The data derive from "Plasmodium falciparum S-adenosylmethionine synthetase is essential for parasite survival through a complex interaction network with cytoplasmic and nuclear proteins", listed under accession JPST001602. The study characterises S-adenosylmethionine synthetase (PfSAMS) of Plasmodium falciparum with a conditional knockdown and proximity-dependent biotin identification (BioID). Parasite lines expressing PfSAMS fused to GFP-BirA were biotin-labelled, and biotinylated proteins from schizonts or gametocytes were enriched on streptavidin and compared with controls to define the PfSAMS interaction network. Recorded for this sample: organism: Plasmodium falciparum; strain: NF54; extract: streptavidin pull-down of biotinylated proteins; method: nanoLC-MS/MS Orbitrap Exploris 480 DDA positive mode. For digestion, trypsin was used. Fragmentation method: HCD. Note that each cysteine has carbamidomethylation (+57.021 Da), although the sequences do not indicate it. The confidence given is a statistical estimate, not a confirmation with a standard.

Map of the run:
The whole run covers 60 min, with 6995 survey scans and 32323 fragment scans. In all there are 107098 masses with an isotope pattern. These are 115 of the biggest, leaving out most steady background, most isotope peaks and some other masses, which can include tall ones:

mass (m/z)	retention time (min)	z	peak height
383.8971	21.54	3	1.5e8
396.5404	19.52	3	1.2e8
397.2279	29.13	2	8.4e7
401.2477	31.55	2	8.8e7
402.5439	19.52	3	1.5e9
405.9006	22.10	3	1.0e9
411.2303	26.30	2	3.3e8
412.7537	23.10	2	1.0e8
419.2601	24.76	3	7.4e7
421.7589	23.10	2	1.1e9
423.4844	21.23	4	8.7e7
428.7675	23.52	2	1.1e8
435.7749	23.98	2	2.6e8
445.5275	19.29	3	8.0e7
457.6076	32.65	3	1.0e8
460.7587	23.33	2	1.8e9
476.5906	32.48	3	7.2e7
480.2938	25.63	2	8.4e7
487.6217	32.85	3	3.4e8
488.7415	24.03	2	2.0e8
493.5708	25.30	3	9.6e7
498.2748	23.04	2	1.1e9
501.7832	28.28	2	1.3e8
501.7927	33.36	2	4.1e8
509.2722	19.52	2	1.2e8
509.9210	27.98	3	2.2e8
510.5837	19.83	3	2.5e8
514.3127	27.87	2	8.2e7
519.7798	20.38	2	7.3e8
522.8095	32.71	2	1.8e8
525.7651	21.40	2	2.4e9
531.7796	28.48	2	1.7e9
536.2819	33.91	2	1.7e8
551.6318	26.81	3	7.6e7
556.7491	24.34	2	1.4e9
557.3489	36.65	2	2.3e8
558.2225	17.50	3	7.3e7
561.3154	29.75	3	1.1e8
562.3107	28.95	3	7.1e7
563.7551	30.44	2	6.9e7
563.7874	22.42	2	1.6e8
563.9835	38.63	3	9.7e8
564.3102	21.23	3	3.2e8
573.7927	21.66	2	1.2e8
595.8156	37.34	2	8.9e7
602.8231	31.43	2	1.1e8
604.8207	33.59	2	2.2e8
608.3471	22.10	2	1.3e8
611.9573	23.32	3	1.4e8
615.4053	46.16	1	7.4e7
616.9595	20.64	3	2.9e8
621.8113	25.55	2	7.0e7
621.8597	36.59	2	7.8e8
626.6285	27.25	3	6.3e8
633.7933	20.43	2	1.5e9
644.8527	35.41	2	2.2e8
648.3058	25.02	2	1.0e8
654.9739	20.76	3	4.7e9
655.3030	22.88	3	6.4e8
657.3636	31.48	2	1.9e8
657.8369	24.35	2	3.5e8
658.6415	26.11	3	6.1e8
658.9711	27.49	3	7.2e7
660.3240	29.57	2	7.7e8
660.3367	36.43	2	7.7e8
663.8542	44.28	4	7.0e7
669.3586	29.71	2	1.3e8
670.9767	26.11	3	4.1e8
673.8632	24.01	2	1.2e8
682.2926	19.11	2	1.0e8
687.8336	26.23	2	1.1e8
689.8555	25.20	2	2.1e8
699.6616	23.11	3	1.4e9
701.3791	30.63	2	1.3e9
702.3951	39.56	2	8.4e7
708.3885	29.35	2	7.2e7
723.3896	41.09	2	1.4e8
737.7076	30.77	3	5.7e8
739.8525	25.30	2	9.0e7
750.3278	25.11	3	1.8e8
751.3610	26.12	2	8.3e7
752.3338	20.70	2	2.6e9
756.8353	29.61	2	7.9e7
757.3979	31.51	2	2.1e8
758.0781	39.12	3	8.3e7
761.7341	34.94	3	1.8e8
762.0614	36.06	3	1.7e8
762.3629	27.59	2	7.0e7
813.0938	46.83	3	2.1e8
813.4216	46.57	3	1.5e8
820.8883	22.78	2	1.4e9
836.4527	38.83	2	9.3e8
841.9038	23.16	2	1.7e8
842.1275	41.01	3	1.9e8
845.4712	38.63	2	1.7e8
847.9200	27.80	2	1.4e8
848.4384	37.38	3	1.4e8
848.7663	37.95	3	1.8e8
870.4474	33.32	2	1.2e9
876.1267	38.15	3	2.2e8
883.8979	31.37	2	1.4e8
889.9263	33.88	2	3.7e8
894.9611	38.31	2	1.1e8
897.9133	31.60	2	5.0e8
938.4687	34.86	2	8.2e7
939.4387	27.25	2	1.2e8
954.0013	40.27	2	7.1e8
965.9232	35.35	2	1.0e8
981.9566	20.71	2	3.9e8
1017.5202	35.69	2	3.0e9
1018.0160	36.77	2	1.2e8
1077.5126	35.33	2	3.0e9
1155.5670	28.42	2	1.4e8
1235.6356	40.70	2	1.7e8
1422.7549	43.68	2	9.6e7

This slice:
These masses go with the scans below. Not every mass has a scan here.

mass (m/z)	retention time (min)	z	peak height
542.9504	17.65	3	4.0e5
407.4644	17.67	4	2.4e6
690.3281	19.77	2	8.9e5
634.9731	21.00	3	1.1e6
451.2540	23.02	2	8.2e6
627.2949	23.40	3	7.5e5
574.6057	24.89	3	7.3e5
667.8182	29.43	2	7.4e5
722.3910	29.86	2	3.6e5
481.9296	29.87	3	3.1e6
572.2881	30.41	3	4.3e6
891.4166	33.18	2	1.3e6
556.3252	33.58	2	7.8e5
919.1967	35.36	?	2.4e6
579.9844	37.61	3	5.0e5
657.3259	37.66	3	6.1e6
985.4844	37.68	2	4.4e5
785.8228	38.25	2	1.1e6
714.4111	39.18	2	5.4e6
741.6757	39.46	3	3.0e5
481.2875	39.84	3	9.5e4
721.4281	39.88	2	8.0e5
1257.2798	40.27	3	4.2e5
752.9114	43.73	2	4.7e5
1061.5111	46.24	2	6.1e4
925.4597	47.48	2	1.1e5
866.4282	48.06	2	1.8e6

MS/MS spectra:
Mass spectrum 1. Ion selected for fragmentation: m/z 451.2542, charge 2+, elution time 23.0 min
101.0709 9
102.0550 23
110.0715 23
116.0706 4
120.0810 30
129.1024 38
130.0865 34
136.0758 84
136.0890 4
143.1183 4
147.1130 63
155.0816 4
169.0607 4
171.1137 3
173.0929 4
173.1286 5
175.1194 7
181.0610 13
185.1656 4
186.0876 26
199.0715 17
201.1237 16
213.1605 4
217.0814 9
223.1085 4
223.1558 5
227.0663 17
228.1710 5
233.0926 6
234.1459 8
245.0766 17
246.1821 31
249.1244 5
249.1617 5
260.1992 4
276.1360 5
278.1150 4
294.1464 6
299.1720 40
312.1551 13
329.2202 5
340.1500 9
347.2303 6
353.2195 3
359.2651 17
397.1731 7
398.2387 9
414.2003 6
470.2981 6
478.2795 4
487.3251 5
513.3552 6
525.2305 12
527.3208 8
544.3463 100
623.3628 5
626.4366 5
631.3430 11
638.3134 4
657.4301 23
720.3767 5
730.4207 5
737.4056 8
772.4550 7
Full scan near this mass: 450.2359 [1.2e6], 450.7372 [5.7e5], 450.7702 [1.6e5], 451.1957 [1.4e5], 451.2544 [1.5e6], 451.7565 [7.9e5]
Peptide call: EDIGQIVK
ID confidence: very strong
Alternatives: none close
Peak labels: 147.11 is y1 | 246.18 is y2 | 359.27 is y3 | 487.33 is y4 | 544.35 is y5 | 657.43 is y6 | 329.22 is y6++ | 772.46 is y7 | 245.08 is b2 | 129.10 is y1-H2O | 130.09 is y1-NH3 | 228.17 is y2-H2O | 470.30 is y4-NH3 | 527.32 is y5-NH3 | 227.07 is b2-H2O | 340.15 is b3-H2O | 397.17 is b4-H2O | 525.23 is b5-H2O | 638.31 is b6-H2O | 102.06 is a1 | 217.08 is a2 | 143.12 is IG-CO internal | 171.11 is IG internal | 185.17 is IV-CO internal | 186.09 is GQ internal | 213.16 is IV internal | 299.17 is IGQ internal | 398.24 is GQIV internal | 414.20 is DIGQ internal | 101.07 is immonium Q

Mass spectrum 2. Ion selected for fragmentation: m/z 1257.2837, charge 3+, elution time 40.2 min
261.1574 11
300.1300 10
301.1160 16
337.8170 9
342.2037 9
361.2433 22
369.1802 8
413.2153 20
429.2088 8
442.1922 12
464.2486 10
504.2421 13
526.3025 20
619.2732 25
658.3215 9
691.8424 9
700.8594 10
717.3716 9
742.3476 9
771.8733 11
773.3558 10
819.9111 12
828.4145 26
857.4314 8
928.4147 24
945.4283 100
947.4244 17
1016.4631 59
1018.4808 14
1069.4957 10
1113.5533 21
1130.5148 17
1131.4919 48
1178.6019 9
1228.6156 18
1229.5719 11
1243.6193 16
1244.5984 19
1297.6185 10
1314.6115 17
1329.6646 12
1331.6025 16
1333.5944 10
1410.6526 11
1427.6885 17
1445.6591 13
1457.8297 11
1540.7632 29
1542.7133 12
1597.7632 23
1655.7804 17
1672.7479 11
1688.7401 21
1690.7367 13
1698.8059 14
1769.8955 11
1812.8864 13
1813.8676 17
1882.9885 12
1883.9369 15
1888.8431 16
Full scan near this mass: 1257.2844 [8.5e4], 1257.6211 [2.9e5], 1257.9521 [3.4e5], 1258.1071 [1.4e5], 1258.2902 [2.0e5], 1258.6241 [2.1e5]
Peptide call: GNQIIIDKDDDSIIDLLTVNENSIDAPTQDNENK
ID confidence: very strong
Alternatives: none close
Peak labels: 261.16 is y2 | 504.24 is y4 | 619.27 is y5 | 945.43 is y8 | 1016.46 is y9 | 1131.49 is y10 | 1244.60 is y11 | 1331.60 is y12 | 1445.66 is y13 | 1688.74 is y15 | 1888.84 is y17 | 1228.62 is y22++ | 1329.66 is y24++ | 300.13 is b3 | 413.22 is b4 | 526.30 is b5 | 1314.61 is b12 | 1427.69 is b13 | 1540.76 is b14 | 1655.78 is b15 | 828.41 is b15++ | 928.41 is y8-NH3 | 1410.65 is b13-NH3 | 819.91 is b15-NH3++ | 342.20 is IID internal | 442.19 is PTQD internal

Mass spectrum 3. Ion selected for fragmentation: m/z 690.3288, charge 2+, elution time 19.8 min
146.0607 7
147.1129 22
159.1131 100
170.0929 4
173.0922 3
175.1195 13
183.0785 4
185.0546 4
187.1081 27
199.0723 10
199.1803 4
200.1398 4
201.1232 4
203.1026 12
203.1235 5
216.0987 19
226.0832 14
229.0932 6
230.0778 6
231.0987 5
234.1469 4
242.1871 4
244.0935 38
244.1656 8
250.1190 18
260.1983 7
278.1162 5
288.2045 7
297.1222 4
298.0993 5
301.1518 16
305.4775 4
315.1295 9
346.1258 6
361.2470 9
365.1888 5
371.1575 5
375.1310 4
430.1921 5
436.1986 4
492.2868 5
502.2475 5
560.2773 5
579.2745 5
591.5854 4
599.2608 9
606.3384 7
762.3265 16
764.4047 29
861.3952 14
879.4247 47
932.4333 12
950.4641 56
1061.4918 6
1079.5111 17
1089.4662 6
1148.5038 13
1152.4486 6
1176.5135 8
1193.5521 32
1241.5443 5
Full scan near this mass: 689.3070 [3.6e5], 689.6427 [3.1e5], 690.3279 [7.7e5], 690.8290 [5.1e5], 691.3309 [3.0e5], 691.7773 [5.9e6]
Peptide call: SVNEADGTNMTIK
ID confidence: very strong
Alternatives: none close
Peak labels: 147.11 is y1 | 260.20 is y2 | 361.25 is y3 | 492.29 is y4 | 606.34 is y5 | 764.40 is y7 | 879.42 is y8 | 950.46 is y9 | 1079.51 is y10 | 1193.55 is y11 | 187.11 is b2 | 301.15 is b3 | 430.19 is b4 | 242.19 is y2-H2O | 1061.49 is y10-H2O | 1176.51 is y11-NH3 | 159.11 is a2 | 216.10 is TN internal | 226.08 is NE-H2O internal | 244.09 is NE internal | 297.12 is NEA-H2O internal | 315.13 is NEA internal

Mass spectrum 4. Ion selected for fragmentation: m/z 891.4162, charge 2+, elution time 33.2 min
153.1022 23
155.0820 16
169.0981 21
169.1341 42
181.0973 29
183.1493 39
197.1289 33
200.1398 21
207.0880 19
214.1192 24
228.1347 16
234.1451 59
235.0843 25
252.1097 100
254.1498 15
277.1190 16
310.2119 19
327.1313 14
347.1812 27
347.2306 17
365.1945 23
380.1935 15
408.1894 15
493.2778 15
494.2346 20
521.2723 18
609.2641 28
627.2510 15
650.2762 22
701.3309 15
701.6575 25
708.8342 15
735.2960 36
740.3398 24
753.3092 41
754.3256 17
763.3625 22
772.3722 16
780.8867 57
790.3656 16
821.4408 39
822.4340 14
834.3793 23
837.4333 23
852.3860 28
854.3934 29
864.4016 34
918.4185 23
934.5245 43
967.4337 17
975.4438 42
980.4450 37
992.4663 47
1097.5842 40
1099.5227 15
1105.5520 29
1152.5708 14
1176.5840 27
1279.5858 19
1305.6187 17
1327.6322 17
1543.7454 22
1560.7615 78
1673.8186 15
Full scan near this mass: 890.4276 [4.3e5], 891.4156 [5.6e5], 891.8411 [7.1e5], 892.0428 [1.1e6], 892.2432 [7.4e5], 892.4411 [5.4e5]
Peptide call: EAFEEAIQTLSDDSAR
ID confidence: strong
Alternatives: none close
Peak labels: 650.28 is y6 | 763.36 is y7 | 864.40 is y8 | 992.47 is y9 | 1105.55 is y10 | 1176.58 is y11 | 1305.62 is y12 | 790.37 is b7 | 918.42 is b8 | 975.44 is y9-NH3 | 708.83 is y13-H2O++

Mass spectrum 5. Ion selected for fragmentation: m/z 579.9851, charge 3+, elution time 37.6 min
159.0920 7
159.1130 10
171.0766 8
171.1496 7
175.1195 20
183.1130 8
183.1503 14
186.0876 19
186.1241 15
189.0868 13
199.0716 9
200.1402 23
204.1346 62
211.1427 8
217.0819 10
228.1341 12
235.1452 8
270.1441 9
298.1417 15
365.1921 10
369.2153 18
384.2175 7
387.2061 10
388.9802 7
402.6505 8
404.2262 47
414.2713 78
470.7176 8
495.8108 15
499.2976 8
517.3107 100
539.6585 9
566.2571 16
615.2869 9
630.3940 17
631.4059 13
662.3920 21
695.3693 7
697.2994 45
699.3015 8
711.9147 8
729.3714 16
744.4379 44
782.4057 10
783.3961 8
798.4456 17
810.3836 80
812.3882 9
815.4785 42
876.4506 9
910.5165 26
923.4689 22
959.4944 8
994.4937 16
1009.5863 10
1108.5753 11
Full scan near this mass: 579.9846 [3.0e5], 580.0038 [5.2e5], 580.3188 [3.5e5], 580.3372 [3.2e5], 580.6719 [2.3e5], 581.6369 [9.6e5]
Peptide call: LEHADMLIANILTQR
ID confidence: very strong
Alternatives: none close
Peak labels: 175.12 is y1 | 404.23 is y3 | 517.31 is y4 | 630.39 is y5 | 744.44 is y6 | 815.48 is y7 | 566.26 is b5 | 697.30 is b6 | 810.38 is b7 | 923.47 is b8 | 499.30 is y4-H2O | 798.45 is y7-NH3 | 186.09 is AN internal | 200.14 is NI-CO internal | 228.13 is NI internal

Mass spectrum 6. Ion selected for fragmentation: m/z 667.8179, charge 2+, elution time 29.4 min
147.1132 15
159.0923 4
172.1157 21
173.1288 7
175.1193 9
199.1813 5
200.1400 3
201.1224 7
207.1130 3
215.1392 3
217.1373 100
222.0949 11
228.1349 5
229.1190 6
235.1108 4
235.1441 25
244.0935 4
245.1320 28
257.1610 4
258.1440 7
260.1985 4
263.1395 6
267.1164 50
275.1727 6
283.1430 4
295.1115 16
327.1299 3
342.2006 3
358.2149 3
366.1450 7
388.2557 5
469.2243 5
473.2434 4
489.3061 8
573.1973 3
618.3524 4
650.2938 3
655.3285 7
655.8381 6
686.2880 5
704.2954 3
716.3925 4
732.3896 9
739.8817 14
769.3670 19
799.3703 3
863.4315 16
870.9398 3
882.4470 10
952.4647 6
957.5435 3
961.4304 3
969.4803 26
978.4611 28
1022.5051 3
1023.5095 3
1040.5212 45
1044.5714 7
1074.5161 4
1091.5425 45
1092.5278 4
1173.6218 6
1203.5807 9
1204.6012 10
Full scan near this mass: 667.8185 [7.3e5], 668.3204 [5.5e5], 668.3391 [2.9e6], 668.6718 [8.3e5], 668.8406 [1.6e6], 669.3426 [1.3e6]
Peptide call: MYASLNSVMYR
ID confidence: very strong
Alternatives: none close
Peak labels: 175.12 is y1 | 469.22 is y3 | 655.33 is y5 | 769.37 is y6 | 882.45 is y7 | 969.48 is y8 | 1040.52 is y9 | 1203.58 is y10 | 295.11 is b2 | 366.15 is b3 | 952.46 is y8-NH3 | 1022.51 is y9-H2O | 1023.51 is y9-NH3 | 267.12 is a2

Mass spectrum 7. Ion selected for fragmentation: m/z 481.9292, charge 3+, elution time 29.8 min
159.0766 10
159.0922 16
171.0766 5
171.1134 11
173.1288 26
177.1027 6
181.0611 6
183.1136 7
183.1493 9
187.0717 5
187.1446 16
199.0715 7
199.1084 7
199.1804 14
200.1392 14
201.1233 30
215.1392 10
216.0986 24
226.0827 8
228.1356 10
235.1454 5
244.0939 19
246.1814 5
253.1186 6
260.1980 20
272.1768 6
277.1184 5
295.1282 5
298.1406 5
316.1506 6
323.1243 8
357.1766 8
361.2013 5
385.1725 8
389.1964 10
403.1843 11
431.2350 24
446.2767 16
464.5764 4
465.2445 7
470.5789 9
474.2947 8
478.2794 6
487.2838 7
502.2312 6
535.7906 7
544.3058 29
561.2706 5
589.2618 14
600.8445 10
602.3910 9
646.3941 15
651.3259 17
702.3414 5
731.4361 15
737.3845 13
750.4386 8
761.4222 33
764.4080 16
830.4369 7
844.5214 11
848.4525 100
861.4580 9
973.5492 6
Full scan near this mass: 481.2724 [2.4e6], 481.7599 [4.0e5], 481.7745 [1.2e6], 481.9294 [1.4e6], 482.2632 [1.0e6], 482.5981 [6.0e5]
Peptide call: NELNEIEKDIVK
ID confidence: very strong
Alternatives: none close
Peak labels: 246.18 is y2 | 474.29 is y4 | 602.39 is y5 | 731.44 is y6 | 844.52 is y7 | 973.55 is y8 | 487.28 is y8++ | 544.31 is y9++ | 600.84 is y10++ | 244.09 is b2 | 357.18 is b3 | 478.28 is y8-H2O++ | 535.79 is y9-NH3++ | 226.08 is b2-H2O | 216.10 is a2
Apparently also in the isolation window: ISDSLWIK/2 at m/z 481.27, with 201.12 is b2 | 260.20 is y2 | 316.15 is b3 | 403.18 is b4 | 446.28 is y3 | 646.39 is y5 | 761.42 is y6 | 848.45 is y7

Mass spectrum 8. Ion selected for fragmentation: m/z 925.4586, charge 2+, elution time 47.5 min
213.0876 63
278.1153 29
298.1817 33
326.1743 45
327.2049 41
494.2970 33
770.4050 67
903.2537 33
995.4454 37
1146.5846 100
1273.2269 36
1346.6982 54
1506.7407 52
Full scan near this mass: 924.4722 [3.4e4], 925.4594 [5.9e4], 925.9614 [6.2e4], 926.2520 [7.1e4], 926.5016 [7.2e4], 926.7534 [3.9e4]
Peptide call: ETLCSIYNVFELFSK
ID confidence: strong
Alternatives: none close
Peak labels: 494.30 is y4 | 770.41 is y6 | 1146.58 is y9 | 1346.70 is y11 | 1506.74 is y12 | 213.09 is b2-H2O | 326.17 is b3-H2O | 278.12 is YN internal

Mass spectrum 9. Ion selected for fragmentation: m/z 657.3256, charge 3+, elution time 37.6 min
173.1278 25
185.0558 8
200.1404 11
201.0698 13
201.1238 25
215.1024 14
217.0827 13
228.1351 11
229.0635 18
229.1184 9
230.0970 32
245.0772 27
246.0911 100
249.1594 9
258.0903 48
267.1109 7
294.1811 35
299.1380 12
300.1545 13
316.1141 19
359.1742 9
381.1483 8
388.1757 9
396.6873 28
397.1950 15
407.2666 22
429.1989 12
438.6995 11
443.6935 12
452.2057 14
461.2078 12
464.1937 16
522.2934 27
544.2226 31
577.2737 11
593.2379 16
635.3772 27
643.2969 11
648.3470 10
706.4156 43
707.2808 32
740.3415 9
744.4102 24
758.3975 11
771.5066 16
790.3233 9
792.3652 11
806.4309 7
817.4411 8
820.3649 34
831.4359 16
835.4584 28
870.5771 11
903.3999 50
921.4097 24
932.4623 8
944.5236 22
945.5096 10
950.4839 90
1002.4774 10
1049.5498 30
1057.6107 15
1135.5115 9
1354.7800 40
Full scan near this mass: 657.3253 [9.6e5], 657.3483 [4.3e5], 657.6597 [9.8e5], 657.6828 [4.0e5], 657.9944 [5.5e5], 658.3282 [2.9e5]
Peptide call: YYHENLTVDEALDIFK
ID confidence: very strong
Alternatives: none close
Peak labels: 294.18 is y2 | 407.27 is y3 | 522.29 is y4 | 635.38 is y5 | 706.42 is y6 | 835.46 is y7 | 950.48 is y8 | 1049.55 is y9 | 464.19 is b3 | 593.24 is b4 | 707.28 is b5 | 820.36 is b6 | 921.41 is b7 | 461.21 is b7++ | 1135.51 is b9 | 817.44 is y7-H2O | 903.40 is b7-H2O | 452.21 is b7-H2O++ | 1002.48 is b8-H2O | 299.14 is a2 | 792.37 is a6 | 173.13 is TV-CO internal | 200.14 is NL-CO internal | 201.12 is TV internal | 215.10 is VD internal | 217.08 is DE-CO internal | 228.14 is NL internal | 229.12 is LD internal | 245.08 is DE internal | 267.11 is HE internal | 300.15 is ALD internal | 316.11 is DEA internal | 429.20 is DEAL internal
Apparently also in the isolation window: MNIPCPSLILSPHLYSK/3 at m/z 657.35, with 246.09 is b2 | 359.17 is b3 | 744.41 is y6 | 831.44 is y7 | 944.52 is y8 | 1057.61 is y9 | 1354.78 is y12

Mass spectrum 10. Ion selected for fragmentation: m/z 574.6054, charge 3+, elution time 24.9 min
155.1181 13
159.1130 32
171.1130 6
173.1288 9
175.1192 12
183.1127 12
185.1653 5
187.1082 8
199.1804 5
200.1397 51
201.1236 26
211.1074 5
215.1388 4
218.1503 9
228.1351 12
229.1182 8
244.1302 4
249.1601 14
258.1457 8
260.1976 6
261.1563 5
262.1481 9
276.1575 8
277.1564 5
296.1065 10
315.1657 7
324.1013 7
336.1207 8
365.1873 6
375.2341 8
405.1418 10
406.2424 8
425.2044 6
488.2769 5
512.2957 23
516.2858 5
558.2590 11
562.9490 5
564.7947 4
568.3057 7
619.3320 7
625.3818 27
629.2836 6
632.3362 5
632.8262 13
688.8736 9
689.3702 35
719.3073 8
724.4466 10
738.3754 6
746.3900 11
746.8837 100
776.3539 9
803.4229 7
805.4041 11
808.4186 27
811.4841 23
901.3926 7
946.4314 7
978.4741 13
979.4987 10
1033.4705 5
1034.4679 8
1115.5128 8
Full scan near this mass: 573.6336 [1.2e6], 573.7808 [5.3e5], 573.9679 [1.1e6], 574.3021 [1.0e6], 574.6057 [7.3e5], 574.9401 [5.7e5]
Peptide call: GICYLHNNMTEIEK
ID confidence: strong
Alternatives: none close
Peak labels: 276.16 is y2 | 619.33 is y5 | 978.47 is y8 | 1115.51 is y9 | 558.26 is y9++ | 776.35 is y12++ | 171.11 is b2 | 258.15 is y2-H2O
Apparently also in the isolation window: DGYSVIHLSR/2 at m/z 573.80, with 175.12 is y1 | 336.12 is b3 | 375.23 is y3 | 512.30 is y4 | 625.38 is y5 | 724.45 is y6 | 811.48 is y7

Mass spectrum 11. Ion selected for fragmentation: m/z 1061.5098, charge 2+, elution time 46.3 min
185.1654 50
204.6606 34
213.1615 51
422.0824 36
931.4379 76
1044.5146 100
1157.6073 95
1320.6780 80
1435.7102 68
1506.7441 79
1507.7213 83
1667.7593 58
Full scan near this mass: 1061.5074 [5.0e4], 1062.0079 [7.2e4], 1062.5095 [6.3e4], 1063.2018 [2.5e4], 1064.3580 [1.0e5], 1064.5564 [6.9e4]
Peptide call: IVENCADYIIFEFMTTR
ID confidence: strong
Alternatives: none close
Peak labels: 931.44 is y7 | 1044.51 is y8 | 1157.61 is y9 | 1320.68 is y10 | 1435.71 is y11 | 1506.74 is y12 | 213.16 is b2 | 185.17 is a2

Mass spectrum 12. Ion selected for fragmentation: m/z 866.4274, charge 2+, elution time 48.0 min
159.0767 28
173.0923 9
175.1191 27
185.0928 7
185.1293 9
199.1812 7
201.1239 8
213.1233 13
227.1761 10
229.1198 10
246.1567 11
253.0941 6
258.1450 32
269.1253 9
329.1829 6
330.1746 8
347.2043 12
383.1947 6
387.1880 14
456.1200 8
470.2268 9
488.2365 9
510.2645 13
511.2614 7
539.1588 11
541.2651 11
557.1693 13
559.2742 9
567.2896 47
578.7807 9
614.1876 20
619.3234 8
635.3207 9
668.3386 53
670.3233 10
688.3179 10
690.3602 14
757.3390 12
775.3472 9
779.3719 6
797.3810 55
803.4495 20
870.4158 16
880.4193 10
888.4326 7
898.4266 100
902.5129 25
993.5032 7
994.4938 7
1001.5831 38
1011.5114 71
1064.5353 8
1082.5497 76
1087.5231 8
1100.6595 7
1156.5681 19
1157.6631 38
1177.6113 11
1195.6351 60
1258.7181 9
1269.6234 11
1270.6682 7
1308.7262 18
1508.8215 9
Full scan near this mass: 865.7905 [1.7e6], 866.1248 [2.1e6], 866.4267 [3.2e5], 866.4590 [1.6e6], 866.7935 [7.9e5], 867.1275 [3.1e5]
Peptide call: unknown
Some peaks fit a peptide that may have been co-isolated: SAVETAESIQASLIIALTETGYTAR/3 at m/z 865.79, with 159.08 is b2 | 175.12 is y1 | 246.16 is y2 | 258.15 is b3 | 347.20 is y3 | 387.19 is b4 | 488.24 is b5 | 510.26 is y4 | 559.27 is b6 | 567.29 is y5 | 668.34 is y6 | 688.32 is b7 | 775.35 is b8 | 797.38 is y7 | 888.43 is b9 | 898.43 is y8 | 1011.51 is y9 | 1082.55 is y10 | 1087.52 is b11 | 1195.64 is y11

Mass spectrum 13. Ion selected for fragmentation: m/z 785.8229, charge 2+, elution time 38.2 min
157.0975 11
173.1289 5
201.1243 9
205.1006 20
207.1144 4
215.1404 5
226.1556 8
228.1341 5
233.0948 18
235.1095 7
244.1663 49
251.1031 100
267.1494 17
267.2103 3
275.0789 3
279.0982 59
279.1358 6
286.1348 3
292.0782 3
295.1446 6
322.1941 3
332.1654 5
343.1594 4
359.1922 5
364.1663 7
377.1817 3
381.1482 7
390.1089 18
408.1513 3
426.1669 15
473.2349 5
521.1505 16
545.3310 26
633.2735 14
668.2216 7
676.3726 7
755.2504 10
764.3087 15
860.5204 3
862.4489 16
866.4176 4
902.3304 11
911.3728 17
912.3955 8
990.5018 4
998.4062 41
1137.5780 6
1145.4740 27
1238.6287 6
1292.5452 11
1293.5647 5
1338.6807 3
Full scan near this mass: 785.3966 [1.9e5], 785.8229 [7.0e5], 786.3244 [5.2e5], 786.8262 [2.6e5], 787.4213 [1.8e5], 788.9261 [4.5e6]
Peptide call: DYFFSFMCNDPK
ID confidence: very strong
Alternatives: none close
Peak labels: 244.17 is y2 | 359.19 is y3 | 473.23 is y4 | 633.27 is y5 | 764.31 is y6 | 911.37 is y7 | 998.41 is y8 | 1145.47 is y9 | 1292.55 is y10 | 279.10 is b2 | 426.17 is b3 | 226.16 is y2-H2O | 408.15 is b3-H2O | 251.10 is a2 | 207.11 is FS-CO internal | 235.11 is FS internal | 267.15 is FF-CO internal | 275.08 is CN internal | 292.08 is MC internal | 295.14 is FF internal | 390.11 is CND internal | 521.15 is MCND internal
Apparently also in the isolation window: TMVTFQWMPSTIK/2 at m/z 785.40, with 233.09 is b2 | 332.17 is b3 | 545.33 is y5 | 676.37 is y6 | 862.45 is y7 | 1137.58 is y9 | 1238.63 is y10

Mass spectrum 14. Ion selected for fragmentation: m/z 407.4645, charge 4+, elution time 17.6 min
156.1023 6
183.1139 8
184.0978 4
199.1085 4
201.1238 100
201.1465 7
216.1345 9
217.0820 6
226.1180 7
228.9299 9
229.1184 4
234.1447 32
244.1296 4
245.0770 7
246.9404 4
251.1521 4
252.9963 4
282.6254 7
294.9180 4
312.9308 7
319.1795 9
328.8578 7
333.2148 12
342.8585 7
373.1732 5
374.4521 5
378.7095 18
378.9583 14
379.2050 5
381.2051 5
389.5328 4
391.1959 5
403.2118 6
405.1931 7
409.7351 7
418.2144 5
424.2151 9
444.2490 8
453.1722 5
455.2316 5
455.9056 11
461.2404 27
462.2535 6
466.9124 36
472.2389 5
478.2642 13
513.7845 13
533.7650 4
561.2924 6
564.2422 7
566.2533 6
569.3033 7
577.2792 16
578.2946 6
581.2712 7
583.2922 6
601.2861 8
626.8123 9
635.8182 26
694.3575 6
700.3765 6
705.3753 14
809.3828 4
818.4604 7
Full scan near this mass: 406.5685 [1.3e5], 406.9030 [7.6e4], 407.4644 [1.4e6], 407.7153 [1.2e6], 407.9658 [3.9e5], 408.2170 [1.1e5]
Peptide call: DIKDEAHIKDEVSK
ID confidence: very strong
Alternatives: none close
Peak labels: 234.14 is y2 | 333.21 is y3 | 462.25 is y4 | 577.28 is y5 | 705.38 is y6 | 818.46 is y7 | 409.74 is y7++ | 478.26 is y8++ | 319.18 is y8+++ | 513.78 is y9++ | 342.86 is y9+++ | 578.29 is y10++ | 635.82 is y11++ | 424.22 is y11+++ | 466.91 is y12+++ | 378.71 is y13++++ | 229.12 is b2 | 472.24 is b4 | 601.29 is b5 | 809.38 is b7 | 405.19 is b7++ | 583.29 is b10++ | 216.13 is y2-H2O | 444.25 is y4-H2O | 569.30 is y10-H2O++ | 626.81 is y11-H2O++ | 201.12 is a2 | 403.21 is parent-NH3++++ | 217.08 is DE-CO internal | 244.13 is KD internal | 245.08 is DE internal | 251.15 is HI internal | 373.17 is KDE internal | 453.17 is DEAH internal | 378.96 is y13++++ iso1

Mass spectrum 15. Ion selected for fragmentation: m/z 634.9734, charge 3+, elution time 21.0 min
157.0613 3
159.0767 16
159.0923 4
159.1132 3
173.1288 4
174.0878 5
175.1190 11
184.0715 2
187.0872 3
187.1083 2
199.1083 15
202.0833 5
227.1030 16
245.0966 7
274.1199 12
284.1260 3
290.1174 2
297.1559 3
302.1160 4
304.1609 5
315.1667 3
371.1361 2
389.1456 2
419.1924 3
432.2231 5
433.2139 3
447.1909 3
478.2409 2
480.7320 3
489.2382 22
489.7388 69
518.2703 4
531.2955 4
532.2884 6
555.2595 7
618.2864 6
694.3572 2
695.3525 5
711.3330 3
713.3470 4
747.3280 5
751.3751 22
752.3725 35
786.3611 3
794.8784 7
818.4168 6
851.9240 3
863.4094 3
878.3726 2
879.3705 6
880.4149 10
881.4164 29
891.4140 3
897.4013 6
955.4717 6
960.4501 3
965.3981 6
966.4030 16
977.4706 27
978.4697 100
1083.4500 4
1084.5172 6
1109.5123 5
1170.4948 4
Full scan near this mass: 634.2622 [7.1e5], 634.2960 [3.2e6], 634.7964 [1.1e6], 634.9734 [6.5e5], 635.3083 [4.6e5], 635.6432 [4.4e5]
Peptide call: NSLYNNIEHSNVTQNR
ID confidence: strong
Alternatives: none close
Peak labels: 175.12 is y1 | 518.27 is y4 | 818.42 is y7 | 955.47 is y8 | 478.24 is y8++ | 1084.52 is y9 | 713.35 is y12++ | 794.88 is y13++ | 202.08 is b2 | 315.17 is b3 | 786.36 is y13-NH3++ | 184.07 is b2-H2O | 297.16 is b3-H2O | 174.09 is a2
Apparently also in the isolation window: SAMPEGYVQER/2 at m/z 633.79, with 159.08 is b2 | 290.12 is b3 | 304.16 is y2 | 432.22 is y3 | 694.36 is y5 | 751.38 is y6 | 880.41 is y7 | 977.47 is y8

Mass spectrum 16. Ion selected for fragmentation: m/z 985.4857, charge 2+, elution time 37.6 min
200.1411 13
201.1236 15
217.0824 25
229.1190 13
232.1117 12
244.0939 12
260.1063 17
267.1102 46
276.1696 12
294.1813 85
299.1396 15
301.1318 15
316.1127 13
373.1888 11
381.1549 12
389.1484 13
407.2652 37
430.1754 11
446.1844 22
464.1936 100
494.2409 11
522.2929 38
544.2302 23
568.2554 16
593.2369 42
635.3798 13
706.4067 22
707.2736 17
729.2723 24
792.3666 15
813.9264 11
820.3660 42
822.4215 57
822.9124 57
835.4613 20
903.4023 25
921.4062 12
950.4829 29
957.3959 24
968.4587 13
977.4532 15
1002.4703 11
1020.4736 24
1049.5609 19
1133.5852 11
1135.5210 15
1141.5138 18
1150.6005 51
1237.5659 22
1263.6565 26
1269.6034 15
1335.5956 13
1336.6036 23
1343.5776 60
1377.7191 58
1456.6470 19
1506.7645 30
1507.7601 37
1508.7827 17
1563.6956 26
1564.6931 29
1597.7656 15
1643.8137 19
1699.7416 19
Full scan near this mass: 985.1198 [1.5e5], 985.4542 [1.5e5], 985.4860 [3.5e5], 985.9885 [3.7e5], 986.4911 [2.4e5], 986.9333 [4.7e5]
The same neutral mass as scan 9, at another charge and at about the same time. Recurring here: scan 9's y2, y3, y4, y5, y6, y7, y8 and y9.
Peptide call: YYHENLTVDEALDIFK
ID confidence: very strong
Alternatives: none close
Peak labels: 294.18 is y2 | 407.27 is y3 | 522.29 is y4 | 635.38 is y5 | 706.41 is y6 | 835.46 is y7 | 950.48 is y8 | 1049.56 is y9 | 1150.60 is y10 | 1377.72 is y12 | 1506.76 is y13 | 1643.81 is y14 | 822.42 is y14++ | 464.19 is b3 | 593.24 is b4 | 707.27 is b5 | 820.37 is b6 | 921.41 is b7 | 1020.47 is b8 | 1135.52 is b9 | 568.26 is b9++ | 1335.60 is b11 | 1563.70 is b13 | 276.17 is y2-H2O | 1133.59 is y10-NH3 | 446.18 is b3-H2O | 903.40 is b7-H2O | 1002.47 is b8-H2O | 299.14 is a2 | 792.37 is a6 | 201.12 is TV internal | 229.12 is LD internal | 244.09 is EN internal | 267.11 is HE internal | 301.13 is YH internal | 316.11 is DEA internal | 381.15 is HEN internal | 430.18 is YHE internal | 1507.76 is y13 iso1 | 1564.69 is b13 iso1

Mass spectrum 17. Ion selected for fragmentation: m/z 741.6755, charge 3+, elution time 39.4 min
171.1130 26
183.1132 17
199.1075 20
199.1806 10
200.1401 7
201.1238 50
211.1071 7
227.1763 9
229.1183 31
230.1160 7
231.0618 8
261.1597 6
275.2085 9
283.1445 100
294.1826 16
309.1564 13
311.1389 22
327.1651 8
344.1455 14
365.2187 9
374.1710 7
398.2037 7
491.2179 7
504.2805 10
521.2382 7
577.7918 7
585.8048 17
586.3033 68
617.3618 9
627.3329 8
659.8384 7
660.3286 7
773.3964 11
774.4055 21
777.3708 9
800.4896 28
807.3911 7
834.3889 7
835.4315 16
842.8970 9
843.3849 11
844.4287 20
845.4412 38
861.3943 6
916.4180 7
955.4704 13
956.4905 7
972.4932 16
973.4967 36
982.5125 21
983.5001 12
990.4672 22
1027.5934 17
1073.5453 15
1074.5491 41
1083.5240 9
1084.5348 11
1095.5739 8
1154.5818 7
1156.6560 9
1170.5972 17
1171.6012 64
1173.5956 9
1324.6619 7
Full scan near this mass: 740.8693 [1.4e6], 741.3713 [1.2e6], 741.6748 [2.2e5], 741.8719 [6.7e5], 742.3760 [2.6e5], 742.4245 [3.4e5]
Peptide call: EVYFMNDNDLFSMLNDKK
ID confidence: very strong
Alternatives: none close
Peak labels: 275.21 is y2 | 504.28 is y4 | 617.36 is y5 | 835.43 is y7 | 982.51 is y8 | 1095.57 is y9 | 1324.66 is y11 | 777.37 is y13++ | 842.90 is y14++ | 916.42 is y15++ | 229.12 is b2 | 834.39 is y14-NH3++ | 211.11 is b2-H2O | 374.17 is b3-H2O | 521.24 is b4-H2O | 201.12 is a2
Apparently also in the isolation window: YFPTQAFNFAFK/2 at m/z 740.87, with 294.18 is y2 | 311.14 is b2 | 365.22 is y3 | 773.40 is y6 | 972.49 is y8 | 1073.55 is y9 | 1170.60 is y10

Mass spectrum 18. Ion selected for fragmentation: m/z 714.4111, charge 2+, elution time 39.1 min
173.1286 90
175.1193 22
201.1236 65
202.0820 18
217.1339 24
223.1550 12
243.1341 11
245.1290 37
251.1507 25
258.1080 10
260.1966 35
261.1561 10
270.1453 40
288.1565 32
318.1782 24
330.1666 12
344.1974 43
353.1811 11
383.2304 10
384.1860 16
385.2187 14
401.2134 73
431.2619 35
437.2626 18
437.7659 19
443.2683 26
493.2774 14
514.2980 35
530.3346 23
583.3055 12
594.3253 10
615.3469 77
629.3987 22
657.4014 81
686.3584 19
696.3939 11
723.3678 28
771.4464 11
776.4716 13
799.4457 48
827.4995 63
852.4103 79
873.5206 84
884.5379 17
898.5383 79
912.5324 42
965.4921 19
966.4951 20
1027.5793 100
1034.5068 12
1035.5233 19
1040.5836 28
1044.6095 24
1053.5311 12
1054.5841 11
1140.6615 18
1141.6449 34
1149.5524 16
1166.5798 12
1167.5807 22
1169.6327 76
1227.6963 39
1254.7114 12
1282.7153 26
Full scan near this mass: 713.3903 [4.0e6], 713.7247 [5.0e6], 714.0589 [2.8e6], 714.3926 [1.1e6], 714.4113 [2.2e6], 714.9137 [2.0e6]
Peptide call: SLSIEALVTIPER
ID confidence: very strong
Alternatives: none close
Peak labels: 175.12 is y1 | 401.21 is y3 | 514.30 is y4 | 615.35 is y5 | 827.50 is y7 | 898.54 is y8 | 1027.58 is y9 | 1140.66 is y10 | 1227.70 is y11 | 201.12 is b2 | 288.16 is b3 | 384.19 is y3-NH3 | 270.15 is b3-H2O | 383.23 is b4-H2O | 583.31 is b6-H2O | 696.39 is b7-H2O | 173.13 is a2 | 330.17 is SIE internal
Apparently also in the isolation window: HLLETEELSNVPFVVLGNK/3 at m/z 713.39, with 251.15 is b2 | 261.16 is y2 | 318.18 is y3 | 431.26 is y4 | 493.28 is b4 | 594.33 is b5 | 629.40 is y6 | 723.37 is b6 | 776.47 is y7 | 852.41 is b7 | 873.52 is y8 | 965.49 is b8

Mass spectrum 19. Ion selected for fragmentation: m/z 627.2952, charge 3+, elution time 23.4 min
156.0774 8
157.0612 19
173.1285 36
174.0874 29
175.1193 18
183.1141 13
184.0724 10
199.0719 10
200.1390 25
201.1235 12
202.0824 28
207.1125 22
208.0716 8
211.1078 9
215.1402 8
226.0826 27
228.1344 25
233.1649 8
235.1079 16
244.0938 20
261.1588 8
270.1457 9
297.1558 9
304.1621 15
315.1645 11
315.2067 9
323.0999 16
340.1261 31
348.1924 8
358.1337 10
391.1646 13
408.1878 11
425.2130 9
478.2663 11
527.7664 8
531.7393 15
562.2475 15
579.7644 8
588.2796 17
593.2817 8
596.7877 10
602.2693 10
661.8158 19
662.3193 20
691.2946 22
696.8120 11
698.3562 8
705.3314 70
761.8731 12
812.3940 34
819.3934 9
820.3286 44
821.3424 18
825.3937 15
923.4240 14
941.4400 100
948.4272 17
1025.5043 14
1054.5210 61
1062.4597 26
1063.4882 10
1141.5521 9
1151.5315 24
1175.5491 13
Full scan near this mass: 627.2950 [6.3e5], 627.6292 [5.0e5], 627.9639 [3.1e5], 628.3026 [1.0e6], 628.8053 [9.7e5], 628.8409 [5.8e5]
Peptide call: ENNISFLNKEEEEER
ID confidence: very strong
Alternatives: none close
Peak labels: 175.12 is y1 | 304.16 is y2 | 562.25 is y4 | 691.29 is y5 | 820.33 is y6 | 948.43 is y7 | 1062.46 is y8 | 531.74 is y8++ | 1175.55 is y9 | 588.28 is y9++ | 661.82 is y10++ | 761.87 is y12++ | 244.09 is b2 | 358.13 is b3 | 705.33 is b6 | 579.76 is y9-NH3++ | 696.81 is y11-NH3++ | 226.08 is b2-H2O | 340.13 is b3-H2O | 297.16 is NIS-H2O internal | 315.16 is NIS internal | 348.19 is ISF internal | 662.32 is y10++ iso1

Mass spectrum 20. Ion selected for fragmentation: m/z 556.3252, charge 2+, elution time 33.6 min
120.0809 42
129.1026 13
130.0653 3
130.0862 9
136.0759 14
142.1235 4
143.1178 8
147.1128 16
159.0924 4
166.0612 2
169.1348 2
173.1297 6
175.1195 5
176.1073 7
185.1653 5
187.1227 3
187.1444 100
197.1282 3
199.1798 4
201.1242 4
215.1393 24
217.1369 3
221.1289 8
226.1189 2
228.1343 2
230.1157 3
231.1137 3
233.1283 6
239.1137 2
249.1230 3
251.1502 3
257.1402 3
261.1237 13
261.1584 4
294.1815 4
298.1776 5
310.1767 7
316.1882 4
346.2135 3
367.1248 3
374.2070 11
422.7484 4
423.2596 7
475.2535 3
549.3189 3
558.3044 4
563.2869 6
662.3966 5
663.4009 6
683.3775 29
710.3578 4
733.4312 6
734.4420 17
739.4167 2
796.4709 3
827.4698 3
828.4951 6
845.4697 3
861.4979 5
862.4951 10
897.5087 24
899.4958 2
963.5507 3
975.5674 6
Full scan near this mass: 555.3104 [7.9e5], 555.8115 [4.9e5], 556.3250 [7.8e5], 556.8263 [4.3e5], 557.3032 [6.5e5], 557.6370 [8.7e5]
Peptide call: TITLPYIYK
ID confidence: very strong
Alternatives: none close
Peak labels: 147.11 is y1 | 310.18 is y2 | 423.26 is y3 | 683.38 is y5 | 897.51 is y7 | 215.14 is b2 | 316.19 is b3 | 129.10 is y1-H2O | 130.09 is y1-NH3 | 197.13 is b2-H2O | 298.18 is b3-H2O | 187.14 is a2 | 233.13 is PY-CO internal | 261.12 is PY internal | 374.21 is LPY internal | 475.25 is TLPY internal | 136.08 is immonium Y

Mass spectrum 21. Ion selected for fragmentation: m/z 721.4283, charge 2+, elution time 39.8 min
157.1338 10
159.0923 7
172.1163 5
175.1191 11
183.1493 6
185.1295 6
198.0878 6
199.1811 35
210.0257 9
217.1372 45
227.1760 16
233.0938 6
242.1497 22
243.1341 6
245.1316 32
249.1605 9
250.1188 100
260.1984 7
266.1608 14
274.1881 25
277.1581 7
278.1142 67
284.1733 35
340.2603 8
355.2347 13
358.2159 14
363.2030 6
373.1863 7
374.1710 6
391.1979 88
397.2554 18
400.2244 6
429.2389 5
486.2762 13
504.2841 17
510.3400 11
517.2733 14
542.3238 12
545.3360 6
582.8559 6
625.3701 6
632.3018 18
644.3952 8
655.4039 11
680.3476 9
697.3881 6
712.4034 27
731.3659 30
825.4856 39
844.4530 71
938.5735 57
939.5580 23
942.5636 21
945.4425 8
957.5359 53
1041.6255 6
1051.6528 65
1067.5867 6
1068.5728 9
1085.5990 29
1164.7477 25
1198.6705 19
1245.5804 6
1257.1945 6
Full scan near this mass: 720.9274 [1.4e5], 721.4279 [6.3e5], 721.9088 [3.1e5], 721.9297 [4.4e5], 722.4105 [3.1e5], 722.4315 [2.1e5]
Peptide call: NYIIILSDIIHK
ID confidence: very strong
Alternatives: none close
Peak labels: 284.17 is y2 | 397.26 is y3 | 510.34 is y4 | 625.37 is y5 | 712.40 is y6 | 825.49 is y7 | 938.57 is y8 | 1051.65 is y9 | 1164.75 is y10 | 278.11 is b2 | 391.20 is b3 | 504.28 is b4 | 266.16 is y2-H2O | 655.40 is y11-H2O++ | 373.19 is b3-H2O | 374.17 is b3-NH3 | 486.28 is b4-H2O | 250.12 is a2 | 363.20 is a3 | 199.18 is II-CO internal | 227.18 is II internal | 249.16 is YI-CO internal | 277.16 is YI internal | 340.26 is III internal | 429.24 is ILSD internal

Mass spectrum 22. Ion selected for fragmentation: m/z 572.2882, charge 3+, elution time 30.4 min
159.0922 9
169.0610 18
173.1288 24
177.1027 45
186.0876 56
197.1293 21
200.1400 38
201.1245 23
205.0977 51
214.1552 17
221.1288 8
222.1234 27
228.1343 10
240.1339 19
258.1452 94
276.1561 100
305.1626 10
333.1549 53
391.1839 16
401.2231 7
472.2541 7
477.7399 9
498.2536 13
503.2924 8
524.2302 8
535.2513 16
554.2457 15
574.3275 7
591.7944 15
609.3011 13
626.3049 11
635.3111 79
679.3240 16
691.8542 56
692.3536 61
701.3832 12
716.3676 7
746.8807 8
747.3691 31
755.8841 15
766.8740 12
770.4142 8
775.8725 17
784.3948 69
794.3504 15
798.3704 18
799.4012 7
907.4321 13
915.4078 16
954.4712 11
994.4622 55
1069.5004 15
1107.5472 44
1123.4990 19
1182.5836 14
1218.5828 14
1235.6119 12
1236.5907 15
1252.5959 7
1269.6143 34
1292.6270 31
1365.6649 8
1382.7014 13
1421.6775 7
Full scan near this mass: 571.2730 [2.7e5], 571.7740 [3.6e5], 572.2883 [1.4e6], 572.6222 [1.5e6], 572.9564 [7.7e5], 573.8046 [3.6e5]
Peptide call: FGQLSLDRPFYDEK
ID confidence: very strong
Alternatives: none close
Peak labels: 276.16 is y2 | 391.18 is y3 | 554.25 is y4 | 798.37 is y6 | 954.47 is y7 | 477.74 is y7++ | 1069.50 is y8 | 535.25 is y8++ | 1182.58 is y9 | 591.79 is y9++ | 1269.61 is y10 | 635.31 is y10++ | 1382.70 is y11 | 691.85 is y11++ | 755.88 is y12++ | 784.39 is y13++ | 205.10 is b2 | 333.15 is b3 | 258.15 is y2-H2O | 1252.60 is y10-NH3 | 626.30 is y10-H2O++ | 1365.66 is y11-NH3 | 746.88 is y12-H2O++ | 747.37 is y12-NH3++ | 1421.68 is b12-H2O | 775.87 is b13-H2O++ | 177.10 is a2 | 305.16 is a3 | 173.13 is LS-CO internal | 186.09 is GQ internal | 201.12 is LS internal | 472.25 is SLDR internal | 692.35 is y11++ iso1

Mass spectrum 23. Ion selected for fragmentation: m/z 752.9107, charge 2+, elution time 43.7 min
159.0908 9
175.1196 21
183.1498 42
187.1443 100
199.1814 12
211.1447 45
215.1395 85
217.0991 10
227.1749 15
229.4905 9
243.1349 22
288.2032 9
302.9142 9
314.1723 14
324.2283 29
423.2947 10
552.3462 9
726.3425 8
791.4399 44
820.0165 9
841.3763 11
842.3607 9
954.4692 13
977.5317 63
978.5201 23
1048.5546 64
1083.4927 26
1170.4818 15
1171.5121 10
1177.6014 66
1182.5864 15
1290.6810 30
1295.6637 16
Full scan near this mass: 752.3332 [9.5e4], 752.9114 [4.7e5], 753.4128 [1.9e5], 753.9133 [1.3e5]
Peptide call: TLLEAWNEFIIR
ID confidence: very strong
Alternatives: none close
Peak labels: 175.12 is y1 | 288.20 is y2 | 791.44 is y6 | 977.53 is y7 | 1048.55 is y8 | 1177.60 is y9 | 1290.68 is y10 | 215.14 is b2 | 187.14 is a2 | 199.18 is LL-CO internal | 227.17 is LL internal | 243.13 is LE internal | 314.17 is LEA internal | 159.09 is immonium W

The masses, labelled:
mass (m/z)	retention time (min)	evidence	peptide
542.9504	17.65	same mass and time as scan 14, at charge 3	DIKDEAHIKDEVSK
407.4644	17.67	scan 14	DIKDEAHIKDEVSK
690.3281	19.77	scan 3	SVNEADGTNMTIK
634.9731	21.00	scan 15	NSLYNNIEHSNVTQNR
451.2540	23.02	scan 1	EDIGQIVK
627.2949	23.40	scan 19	ENNISFLNKEEEEER
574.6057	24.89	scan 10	GICYLHNNMTEIEK
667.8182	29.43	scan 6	MYASLNSVMYR
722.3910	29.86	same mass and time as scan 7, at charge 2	NELNEIEKDIVK
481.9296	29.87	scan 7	NELNEIEKDIVK
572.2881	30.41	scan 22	FGQLSLDRPFYDEK
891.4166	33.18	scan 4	EAFEEAIQTLSDDSAR
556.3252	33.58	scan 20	TITLPYIYK
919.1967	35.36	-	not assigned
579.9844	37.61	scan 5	LEHADMLIANILTQR
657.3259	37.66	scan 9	YYHENLTVDEALDIFK
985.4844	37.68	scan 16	YYHENLTVDEALDIFK
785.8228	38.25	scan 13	DYFFSFMCNDPK
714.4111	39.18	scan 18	SLSIEALVTIPER
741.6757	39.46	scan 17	EVYFMNDNDLFSMLNDKK
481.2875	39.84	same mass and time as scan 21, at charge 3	NYIIILSDIIHK
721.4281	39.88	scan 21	NYIIILSDIIHK
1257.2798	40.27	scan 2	GNQIIIDKDDDSIIDLLTVNENSIDAPTQDNENK
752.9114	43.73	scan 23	TLLEAWNEFIIR
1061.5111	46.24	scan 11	IVENCADYIIFEFMTTR
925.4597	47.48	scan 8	ETLCSIYNVFELFSK
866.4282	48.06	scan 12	not assigned